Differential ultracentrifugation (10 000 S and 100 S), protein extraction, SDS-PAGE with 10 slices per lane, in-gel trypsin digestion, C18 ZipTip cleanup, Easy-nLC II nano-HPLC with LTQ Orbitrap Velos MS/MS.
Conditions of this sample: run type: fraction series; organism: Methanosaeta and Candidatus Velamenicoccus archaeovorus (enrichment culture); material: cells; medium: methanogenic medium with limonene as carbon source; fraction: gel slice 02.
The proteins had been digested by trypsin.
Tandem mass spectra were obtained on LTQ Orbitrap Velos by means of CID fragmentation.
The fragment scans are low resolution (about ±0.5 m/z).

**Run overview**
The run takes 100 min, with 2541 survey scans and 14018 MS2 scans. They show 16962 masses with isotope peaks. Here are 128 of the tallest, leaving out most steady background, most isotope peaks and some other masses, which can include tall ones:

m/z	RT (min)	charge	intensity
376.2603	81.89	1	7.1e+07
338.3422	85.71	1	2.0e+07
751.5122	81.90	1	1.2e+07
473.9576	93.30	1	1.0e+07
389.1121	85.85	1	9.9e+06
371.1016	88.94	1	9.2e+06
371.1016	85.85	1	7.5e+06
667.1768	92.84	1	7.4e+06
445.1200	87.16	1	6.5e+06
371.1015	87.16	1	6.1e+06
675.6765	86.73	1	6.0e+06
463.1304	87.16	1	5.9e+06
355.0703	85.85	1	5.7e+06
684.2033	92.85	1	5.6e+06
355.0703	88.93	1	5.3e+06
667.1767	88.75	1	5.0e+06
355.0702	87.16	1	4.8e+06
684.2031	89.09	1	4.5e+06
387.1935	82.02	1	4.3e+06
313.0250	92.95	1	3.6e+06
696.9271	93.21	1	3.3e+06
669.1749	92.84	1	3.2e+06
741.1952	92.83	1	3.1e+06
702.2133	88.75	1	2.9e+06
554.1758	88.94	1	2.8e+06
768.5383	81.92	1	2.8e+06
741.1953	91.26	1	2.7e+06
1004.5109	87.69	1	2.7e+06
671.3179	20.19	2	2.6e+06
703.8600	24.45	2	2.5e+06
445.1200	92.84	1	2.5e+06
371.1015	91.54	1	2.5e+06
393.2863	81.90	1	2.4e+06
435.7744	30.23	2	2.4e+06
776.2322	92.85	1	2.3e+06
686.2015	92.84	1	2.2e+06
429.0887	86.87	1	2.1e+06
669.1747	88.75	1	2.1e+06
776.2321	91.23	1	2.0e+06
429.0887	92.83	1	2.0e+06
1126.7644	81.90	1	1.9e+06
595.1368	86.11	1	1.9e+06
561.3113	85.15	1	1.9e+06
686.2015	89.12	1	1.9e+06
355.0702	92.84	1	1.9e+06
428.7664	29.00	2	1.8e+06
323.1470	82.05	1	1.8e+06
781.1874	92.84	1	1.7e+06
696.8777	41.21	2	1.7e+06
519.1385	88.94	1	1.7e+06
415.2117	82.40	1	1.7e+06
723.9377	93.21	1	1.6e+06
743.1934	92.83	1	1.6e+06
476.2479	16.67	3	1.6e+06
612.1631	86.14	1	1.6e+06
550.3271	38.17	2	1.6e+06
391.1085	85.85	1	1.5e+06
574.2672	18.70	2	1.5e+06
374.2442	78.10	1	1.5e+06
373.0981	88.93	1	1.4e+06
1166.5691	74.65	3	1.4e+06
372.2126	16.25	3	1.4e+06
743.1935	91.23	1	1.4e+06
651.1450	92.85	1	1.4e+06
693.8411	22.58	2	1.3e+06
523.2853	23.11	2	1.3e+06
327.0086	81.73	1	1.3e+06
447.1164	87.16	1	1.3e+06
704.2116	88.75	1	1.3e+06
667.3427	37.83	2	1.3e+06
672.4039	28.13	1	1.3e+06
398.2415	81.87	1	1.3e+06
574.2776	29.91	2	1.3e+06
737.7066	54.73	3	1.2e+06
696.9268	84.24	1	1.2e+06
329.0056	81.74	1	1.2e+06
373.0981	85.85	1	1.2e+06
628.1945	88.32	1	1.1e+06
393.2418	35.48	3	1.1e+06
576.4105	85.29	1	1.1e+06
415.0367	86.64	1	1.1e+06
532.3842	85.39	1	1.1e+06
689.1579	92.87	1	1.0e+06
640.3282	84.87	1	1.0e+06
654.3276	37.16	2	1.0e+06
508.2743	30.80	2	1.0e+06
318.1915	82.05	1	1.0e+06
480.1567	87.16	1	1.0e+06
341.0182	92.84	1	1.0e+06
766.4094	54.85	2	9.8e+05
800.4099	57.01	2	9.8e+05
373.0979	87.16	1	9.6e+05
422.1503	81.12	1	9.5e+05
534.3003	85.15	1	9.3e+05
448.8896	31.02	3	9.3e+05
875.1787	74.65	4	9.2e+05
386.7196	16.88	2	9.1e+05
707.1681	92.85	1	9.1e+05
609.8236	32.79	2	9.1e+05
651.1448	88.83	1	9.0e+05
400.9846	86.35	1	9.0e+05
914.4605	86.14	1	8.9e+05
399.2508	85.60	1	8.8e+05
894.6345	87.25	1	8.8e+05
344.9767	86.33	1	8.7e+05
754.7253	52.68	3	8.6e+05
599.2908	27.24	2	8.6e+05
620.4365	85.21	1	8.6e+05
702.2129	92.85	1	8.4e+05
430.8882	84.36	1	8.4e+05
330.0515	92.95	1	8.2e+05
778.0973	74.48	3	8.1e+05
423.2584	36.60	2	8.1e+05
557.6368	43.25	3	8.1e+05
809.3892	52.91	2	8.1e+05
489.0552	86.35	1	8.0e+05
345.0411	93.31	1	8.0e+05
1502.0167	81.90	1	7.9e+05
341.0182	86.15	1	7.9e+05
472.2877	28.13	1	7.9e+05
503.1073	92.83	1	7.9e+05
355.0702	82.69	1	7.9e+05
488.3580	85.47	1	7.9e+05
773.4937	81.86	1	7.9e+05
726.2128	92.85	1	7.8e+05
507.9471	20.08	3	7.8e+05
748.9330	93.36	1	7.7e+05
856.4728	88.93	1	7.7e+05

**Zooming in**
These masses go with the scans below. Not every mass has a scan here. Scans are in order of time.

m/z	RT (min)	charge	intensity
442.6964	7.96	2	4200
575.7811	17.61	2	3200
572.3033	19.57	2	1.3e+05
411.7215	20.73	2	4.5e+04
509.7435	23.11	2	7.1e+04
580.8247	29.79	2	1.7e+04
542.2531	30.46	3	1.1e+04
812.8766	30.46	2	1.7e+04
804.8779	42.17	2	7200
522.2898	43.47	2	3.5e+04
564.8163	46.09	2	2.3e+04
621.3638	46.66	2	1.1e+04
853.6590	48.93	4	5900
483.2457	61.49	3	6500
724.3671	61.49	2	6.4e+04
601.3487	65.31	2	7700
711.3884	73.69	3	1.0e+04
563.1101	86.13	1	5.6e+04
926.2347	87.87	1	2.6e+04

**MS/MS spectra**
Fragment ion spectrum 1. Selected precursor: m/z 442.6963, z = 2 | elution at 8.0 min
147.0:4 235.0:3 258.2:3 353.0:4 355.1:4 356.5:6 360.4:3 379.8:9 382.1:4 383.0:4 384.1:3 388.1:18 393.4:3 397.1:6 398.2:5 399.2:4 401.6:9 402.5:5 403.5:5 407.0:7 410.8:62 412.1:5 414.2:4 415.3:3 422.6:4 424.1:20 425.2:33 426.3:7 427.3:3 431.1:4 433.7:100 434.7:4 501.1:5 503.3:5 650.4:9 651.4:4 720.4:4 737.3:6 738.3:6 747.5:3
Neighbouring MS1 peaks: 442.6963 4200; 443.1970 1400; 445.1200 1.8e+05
Match: M(ox)SM(ox)DLQK
Confidence: 99%
Alternative assignments: nothing close
Labelled peaks:
147.0  y1+
388.1  y3+
503.3  y4+
650.4  y5+
737.3  y6+
235.0  b2+
382.1  b3+
738.3  b6+
258.2  y2-NH3+
433.7  precursor-H2O++
651.4  y5+ iso1

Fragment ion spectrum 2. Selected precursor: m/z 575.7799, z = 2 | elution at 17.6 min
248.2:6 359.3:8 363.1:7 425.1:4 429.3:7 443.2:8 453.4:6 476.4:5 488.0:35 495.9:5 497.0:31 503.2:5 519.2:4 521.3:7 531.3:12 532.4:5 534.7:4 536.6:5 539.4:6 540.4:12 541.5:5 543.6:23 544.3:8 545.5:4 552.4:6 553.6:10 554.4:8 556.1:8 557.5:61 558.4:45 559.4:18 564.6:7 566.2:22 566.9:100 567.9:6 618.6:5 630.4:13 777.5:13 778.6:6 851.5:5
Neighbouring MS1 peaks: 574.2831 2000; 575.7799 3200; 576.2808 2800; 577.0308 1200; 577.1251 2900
Match: ASSQM(ox)AAEALR
Confidence: 99%
Alternative assignments: nothing close
Labelled peaks:
359.3  y3+
559.4  y5+
630.4  y6+
777.5  y7+
453.4  y8++
497.0  y9++
540.4  y10++
521.3  b5+
488.0  y9-H2O++
531.3  y10-H2O++
503.2  b5-H2O+
566.9  precursor-H2O++
778.6  y7+ iso1

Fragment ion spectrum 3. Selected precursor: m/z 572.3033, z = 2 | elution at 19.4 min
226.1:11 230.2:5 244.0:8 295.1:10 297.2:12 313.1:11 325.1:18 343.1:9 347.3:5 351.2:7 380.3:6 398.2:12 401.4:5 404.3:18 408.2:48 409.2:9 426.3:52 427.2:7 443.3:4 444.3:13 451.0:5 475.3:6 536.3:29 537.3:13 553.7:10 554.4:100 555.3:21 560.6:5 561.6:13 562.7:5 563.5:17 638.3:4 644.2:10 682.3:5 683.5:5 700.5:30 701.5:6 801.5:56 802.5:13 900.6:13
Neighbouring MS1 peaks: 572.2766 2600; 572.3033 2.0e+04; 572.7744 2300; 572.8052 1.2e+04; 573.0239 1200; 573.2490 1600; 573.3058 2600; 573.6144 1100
Match: ENVTQPAGSIK
Confidence: 99%
Alternative assignments: nothing close
Labelled peaks:
347.3  y3+
404.3  y4+
475.3  y5+
700.5  y7+
801.5  y8+
401.4  y8++
900.6  y9+
451.0  y9++
244.0  b2+
343.1  b3+
444.3  b4+
682.3  y7-H2O+
226.1  b2-H2O+
325.1  b3-H2O+
426.3  b4-H2O+
554.4  y6-H2O+ or b5-H2O+
563.5  precursor-H2O++
701.5  y7+ iso1
802.5  y8+ iso1

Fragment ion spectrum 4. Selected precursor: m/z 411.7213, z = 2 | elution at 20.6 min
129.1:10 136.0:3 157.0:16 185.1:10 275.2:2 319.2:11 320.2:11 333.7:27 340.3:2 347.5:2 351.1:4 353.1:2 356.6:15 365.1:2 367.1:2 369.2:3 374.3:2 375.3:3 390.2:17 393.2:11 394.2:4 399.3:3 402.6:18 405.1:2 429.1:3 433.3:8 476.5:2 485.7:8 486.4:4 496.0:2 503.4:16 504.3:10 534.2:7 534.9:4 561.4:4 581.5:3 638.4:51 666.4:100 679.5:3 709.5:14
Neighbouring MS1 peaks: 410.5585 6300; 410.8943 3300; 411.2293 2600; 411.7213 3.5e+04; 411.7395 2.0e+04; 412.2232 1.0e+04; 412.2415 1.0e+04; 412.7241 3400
Match: GVYLAGDK
Confidence: 99%
Alternative assignments: nothing close
Labelled peaks:
319.2  y3+
390.2  y4+
503.4  y5+
666.4  y6+
333.7  y6++
157.0  b2+
320.2  b3+
433.3  b4+
561.4  b6+
129.1  a2+ or y1-H2O+
402.6  precursor-H2O++
136.0  imm Y

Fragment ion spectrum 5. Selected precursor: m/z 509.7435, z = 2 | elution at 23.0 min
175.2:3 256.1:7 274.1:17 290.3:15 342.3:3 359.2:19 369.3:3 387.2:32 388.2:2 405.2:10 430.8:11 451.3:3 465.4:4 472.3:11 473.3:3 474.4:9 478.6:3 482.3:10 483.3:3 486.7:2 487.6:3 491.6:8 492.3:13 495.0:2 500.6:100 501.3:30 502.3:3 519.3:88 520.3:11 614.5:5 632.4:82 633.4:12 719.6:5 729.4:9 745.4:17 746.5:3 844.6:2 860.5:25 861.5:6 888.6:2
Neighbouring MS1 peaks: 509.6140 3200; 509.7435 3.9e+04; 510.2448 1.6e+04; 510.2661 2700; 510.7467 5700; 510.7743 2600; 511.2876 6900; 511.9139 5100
Match: ASDLINDDR
Confidence: 99%
Alternative assignments: nothing close
Labelled peaks:
175.2  y1+
290.3  y2+
405.2  y3+
519.3  y4+
632.4  y5+
745.4  y6+
860.5  y7+
430.8  y7++
474.4  y8++
274.1  b3+
387.2  b4+
729.4  b7+
844.6  b8+
256.1  b3-H2O+
369.3  b4-H2O+
482.3  b5-H2O+
359.2  a4+
472.3  a5+
500.6  precursor-H2O++
520.3  y4+ iso1
633.4  y5+ iso1
746.5  y6+ iso1
861.5  y7+ iso1

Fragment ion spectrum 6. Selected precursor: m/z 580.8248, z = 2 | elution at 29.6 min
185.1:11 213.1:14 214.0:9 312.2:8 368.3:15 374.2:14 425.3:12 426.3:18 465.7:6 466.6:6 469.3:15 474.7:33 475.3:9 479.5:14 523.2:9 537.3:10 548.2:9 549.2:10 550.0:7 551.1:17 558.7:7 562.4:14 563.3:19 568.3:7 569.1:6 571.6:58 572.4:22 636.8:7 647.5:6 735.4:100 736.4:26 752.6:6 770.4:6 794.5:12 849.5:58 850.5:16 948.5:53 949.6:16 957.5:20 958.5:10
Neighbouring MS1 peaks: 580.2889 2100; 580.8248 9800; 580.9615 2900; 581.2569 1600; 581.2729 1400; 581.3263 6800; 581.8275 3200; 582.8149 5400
Match: LVVNPTYAQR
Confidence: 99%
Alternative assignments: nothing close
Labelled peaks:
374.2  y3+
537.3  y4+
735.4  y6+
368.3  y6++
849.5  y7+
425.3  y7++
948.5  y8+
474.7  y8++
213.1  b2+
312.2  b3+
426.3  b4+
523.2  b5+
465.7  y8-H2O++
770.4  b7-NH3+
185.1  a2+
571.6  precursor-H2O++
736.4  y6+ iso1
850.5  y7+ iso1
949.6  y8+ iso1

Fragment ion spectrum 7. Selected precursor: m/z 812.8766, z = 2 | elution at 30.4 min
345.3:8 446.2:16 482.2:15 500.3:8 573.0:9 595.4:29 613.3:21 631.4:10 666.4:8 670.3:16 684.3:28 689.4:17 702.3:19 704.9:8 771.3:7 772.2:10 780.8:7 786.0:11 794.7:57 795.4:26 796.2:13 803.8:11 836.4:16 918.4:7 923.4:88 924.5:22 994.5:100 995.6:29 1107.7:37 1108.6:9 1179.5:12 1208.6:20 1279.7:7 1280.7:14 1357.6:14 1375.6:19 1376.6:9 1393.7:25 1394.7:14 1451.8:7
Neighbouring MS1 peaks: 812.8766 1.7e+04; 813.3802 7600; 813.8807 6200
Match: ESEATLASM(ox)NETIGR
Confidence: 99%
Alternative assignments: nothing close
Labelled peaks:
345.3  y3+
446.2  y4+
689.4  y6+
836.4  y7+
923.4  y8+
994.5  y9+
1107.7  y10+
1208.6  y11+
1279.7  y12+
704.9  y13++
631.4  b6+
702.3  b7+
1179.5  b11+
1280.7  b12+
1393.7  b13+
500.3  b5-H2O+
613.3  b6-H2O+
684.3  b7-H2O+
771.3  b8-H2O+
918.4  b9-H2O+
1375.6  b13-H2O+
803.8  precursor-H2O++
924.5  y8+ iso1
995.6  y9+ iso1
1108.6  y10+ iso1
1394.7  b13+ iso1

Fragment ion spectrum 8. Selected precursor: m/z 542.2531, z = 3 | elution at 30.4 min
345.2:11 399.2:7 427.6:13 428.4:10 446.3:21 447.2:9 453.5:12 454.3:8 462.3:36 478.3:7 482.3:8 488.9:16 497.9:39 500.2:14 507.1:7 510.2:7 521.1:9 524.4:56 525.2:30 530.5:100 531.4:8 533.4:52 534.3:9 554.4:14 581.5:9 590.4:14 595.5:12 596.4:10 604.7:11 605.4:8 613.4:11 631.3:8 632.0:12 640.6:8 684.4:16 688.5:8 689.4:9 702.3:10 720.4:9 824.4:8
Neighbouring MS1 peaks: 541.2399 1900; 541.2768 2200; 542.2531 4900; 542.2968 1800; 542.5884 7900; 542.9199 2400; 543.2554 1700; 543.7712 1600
Same neutral mass as scan 7, at another charge and at about the same time. Shared peaks include scan 7's b6+, b7+, y3+, y4+ and y6+.
Match: ESEATLASM(ox)NETIGR
Confidence: 99%
Alternative assignments: nothing close
Labelled peaks:
345.2  y3+
446.3  y4+
689.4  y6+
462.3  y8++
497.9  y9++
554.4  y10++
604.7  y11++
631.3  b6+
702.3  b7+
590.4  b11++
428.4  y4-H2O+
399.2  b4-H2O+
500.2  b5-H2O+
613.4  b6-H2O+
688.5  b13-H2O++
640.6  y12++ or b12++

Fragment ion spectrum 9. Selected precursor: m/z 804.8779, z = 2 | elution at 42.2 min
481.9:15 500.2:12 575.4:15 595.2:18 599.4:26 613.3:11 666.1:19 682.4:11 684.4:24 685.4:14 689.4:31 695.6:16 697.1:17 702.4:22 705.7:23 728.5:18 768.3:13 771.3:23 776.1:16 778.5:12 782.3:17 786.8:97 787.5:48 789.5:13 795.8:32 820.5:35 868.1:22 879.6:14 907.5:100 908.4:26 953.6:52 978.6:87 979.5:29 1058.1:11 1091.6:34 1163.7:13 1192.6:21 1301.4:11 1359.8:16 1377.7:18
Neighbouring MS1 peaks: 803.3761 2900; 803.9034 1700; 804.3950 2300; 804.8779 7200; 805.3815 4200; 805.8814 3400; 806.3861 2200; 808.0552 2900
Relative to scan 7, the neutral mass is about 16.00 Da lighter. The peaks in common include that scan's b7+ and y6+. Shifted by that mass: scan 7's b11+ to 1163.7, b13+ to 1377.7, y7+ to 820.5, y8+ to 907.5, y9+ to 978.6.
Match: ESEATLASMNETIGR
Confidence: 99%
Alternative assignments: nothing close
Labelled peaks:
575.4  y5+
689.4  y6+
820.5  y7+
907.5  y8+
978.6  y9+
1091.6  y10+
1192.6  y11+
697.1  y13++
702.4  b7+
789.5  b8+
1163.7  b11+
1377.7  b13+
500.2  b5-H2O+
613.3  b6-H2O+
684.4  b7-H2O+
771.3  b8-H2O+
1359.8  b13-H2O+
795.8  precursor-H2O++
685.4  b7-H2O+ iso1
908.4  y8+ iso1
979.5  y9+ iso1

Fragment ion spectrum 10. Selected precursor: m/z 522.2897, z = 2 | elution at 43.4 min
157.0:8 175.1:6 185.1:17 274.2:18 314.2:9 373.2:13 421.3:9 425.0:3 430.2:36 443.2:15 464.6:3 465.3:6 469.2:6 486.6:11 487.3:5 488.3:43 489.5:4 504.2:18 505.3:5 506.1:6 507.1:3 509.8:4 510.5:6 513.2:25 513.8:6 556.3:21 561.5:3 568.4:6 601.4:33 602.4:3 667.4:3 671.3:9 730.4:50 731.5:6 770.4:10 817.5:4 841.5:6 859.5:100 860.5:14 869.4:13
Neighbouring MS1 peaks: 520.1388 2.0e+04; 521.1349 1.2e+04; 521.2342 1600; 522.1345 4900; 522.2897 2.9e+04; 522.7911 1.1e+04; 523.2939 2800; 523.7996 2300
Match: ALEELDVVR
Confidence: 99%
Alternative assignments: nothing close
Labelled peaks:
175.1  y1+
274.2  y2+
373.2  y3+
488.3  y4+
601.4  y5+
730.4  y6+
859.5  y7+
430.2  y7++
486.6  y8++
185.1  b2+
314.2  b3+
443.2  b4+
556.3  b5+
671.3  b6+
770.4  b7+
869.4  b8+
421.3  y7-H2O++
157.0  a2+ or y1-H2O+
513.2  precursor-H2O++
602.4  y5+ iso1
731.5  y6+ iso1
860.5  y7+ iso1

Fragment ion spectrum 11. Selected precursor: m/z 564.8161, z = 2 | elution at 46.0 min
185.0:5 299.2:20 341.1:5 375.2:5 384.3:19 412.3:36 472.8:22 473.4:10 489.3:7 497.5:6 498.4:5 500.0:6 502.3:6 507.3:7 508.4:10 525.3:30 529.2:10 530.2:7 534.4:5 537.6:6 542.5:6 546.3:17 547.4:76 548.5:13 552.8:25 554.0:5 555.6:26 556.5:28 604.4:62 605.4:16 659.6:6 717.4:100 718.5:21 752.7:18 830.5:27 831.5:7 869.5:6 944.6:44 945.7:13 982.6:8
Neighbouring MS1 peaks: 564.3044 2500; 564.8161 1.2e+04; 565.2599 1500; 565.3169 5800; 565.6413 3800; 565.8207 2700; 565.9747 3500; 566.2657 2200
Match: ALNLIDNDLK
Confidence: 99%
Alternative assignments: nothing close
Labelled peaks:
375.2  y3+
489.3  y4+
604.4  y5+
717.4  y6+
830.5  y7+
944.6  y8+
472.8  y8++
299.2  b3+
412.3  b4+
525.3  b5+
869.5  b8+
982.6  b9+
507.3  b5-H2O+
508.4  b5-NH3+
384.3  a4+
555.6  precursor-H2O++
605.4  y5+ iso1
718.5  y6+ iso1
831.5  y7+ iso1
945.7  y8+ iso1

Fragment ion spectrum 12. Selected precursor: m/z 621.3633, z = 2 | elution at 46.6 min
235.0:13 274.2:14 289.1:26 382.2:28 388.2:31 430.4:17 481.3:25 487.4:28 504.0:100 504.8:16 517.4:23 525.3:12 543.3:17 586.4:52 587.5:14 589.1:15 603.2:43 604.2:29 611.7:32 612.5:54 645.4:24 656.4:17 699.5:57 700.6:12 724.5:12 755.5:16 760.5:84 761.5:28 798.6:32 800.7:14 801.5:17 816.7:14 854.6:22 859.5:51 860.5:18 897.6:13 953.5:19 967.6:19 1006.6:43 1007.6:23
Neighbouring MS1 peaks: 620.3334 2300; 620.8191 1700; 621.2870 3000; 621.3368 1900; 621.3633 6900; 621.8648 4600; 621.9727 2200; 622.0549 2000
Match: VSAGEVIVVVGGR
Confidence: 99%
Alternative assignments: nothing close
Labelled peaks:
289.1  y3+
388.2  y4+
487.4  y5+
586.4  y6+
699.5  y7+
798.6  y8+
543.3  b6+
656.4  b7+
755.5  b8+
854.6  b9+
953.5  b10+
967.6  y10-NH3+
525.3  b6-H2O+
612.5  precursor-H2O++
587.5  y6+ iso1
700.6  y7+ iso1

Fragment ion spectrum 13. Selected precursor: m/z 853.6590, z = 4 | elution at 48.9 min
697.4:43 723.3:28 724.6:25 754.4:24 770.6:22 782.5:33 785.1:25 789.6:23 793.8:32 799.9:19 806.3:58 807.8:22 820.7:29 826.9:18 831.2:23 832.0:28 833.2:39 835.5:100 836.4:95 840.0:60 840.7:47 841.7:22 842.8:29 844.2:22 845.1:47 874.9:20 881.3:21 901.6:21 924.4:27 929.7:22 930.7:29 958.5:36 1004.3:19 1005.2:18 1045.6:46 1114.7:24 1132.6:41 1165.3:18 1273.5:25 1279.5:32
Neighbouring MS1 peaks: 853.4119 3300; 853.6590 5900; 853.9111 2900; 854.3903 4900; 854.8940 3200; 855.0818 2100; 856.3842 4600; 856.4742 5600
Match: no confident match

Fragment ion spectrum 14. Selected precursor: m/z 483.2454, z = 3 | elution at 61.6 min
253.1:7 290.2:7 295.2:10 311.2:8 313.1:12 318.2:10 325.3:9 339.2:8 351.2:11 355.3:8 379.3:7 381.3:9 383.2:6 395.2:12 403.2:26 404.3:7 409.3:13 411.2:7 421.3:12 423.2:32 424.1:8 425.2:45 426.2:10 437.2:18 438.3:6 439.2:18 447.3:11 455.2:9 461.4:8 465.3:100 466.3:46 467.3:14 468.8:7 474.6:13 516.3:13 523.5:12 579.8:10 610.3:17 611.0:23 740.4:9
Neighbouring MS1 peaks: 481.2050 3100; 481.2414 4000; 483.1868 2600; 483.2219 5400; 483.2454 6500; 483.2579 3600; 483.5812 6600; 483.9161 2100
Match: DISSLSAEELLDR
Confidence: 90%
Alternative assignments: nothing close
Labelled peaks:
290.2  y2+
423.2  y7++
610.3  y11++
579.8  b11++
403.2  y3+ or b4+
516.3  y4+ or b5+
523.5  y9++ or b10++

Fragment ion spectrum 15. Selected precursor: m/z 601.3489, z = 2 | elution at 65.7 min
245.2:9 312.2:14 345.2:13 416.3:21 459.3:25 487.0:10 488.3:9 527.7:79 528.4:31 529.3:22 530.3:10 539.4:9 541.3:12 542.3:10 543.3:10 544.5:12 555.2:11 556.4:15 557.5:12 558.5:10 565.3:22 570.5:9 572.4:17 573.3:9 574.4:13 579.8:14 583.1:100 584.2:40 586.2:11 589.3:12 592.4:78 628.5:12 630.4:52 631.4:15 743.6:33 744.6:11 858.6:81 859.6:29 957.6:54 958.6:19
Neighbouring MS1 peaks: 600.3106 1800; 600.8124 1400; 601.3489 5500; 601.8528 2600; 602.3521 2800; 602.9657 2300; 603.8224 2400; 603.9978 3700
Match: FPVDLTIAGIR
Confidence: 99%
Alternative assignments: nothing close
Labelled peaks:
345.2  y3+
416.3  y4+
529.3  y5+
630.4  y6+
743.6  y7+
858.6  y8+
957.6  y9+
527.7  y10++
245.2  b2+
459.3  b4+
572.4  b5+
592.4  precursor-H2O++
530.3  y5+ iso1
631.4  y6+ iso1
744.6  y7+ iso1
859.6  y8+ iso1
958.6  y9+ iso1

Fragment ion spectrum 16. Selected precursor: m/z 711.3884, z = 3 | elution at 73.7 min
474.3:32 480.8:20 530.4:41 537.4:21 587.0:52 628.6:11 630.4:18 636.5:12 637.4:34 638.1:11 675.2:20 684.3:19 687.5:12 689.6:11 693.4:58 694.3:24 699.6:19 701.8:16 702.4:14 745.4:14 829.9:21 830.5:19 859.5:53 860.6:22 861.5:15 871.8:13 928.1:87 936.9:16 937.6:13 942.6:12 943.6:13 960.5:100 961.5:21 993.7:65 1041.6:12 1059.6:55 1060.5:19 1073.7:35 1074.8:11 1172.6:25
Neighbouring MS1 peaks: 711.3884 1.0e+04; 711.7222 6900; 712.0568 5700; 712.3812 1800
Match: M(ox)LVDTLGDVVITNDGVTILK
Confidence: 50%
Alternative assignments: M(ox)LVDTIGDVVITNDGVTILK - 50%
Labelled peaks, assuming the first:
474.3  y4+
630.4  y6+
745.4  y7+
859.5  y8+
1073.7  y10+
537.4  y10++
636.5  y12++
1059.6  b10+
530.4  b10++
637.4  b12++
993.7  b19++
628.6  b12-H2O++
480.8  y9++ or b9++
587.0  y11++ or b11++
829.9  b16++ or y16++
936.9  b18++ or y18++
960.5  y9+ or b9+
1172.6  b11+ or y11+
860.6  y8+ iso1
1060.5  b10+ iso1
1074.8  y10+ iso1

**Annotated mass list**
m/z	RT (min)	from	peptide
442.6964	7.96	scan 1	M(ox)SM(ox)DLQK
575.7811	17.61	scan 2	ASSQM(ox)AAEALR
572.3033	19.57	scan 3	ENVTQPAGSIK
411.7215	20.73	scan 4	GVYLAGDK
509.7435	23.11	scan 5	ASDLINDDR
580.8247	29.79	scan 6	LVVNPTYAQR
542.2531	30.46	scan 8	ESEATLASM(ox)NETIGR
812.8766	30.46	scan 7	ESEATLASM(ox)NETIGR
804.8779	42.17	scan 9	ESEATLASMNETIGR
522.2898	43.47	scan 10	ALEELDVVR
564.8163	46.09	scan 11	ALNLIDNDLK
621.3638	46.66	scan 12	VSAGEVIVVVGGR
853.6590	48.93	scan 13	unassigned
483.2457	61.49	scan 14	DISSLSAEELLDR
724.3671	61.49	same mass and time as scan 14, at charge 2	DISSLSAEELLDR
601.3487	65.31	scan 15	FPVDLTIAGIR
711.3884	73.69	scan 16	M(ox)LVDTLGDVVITNDGVTILK (I or L uncertain)
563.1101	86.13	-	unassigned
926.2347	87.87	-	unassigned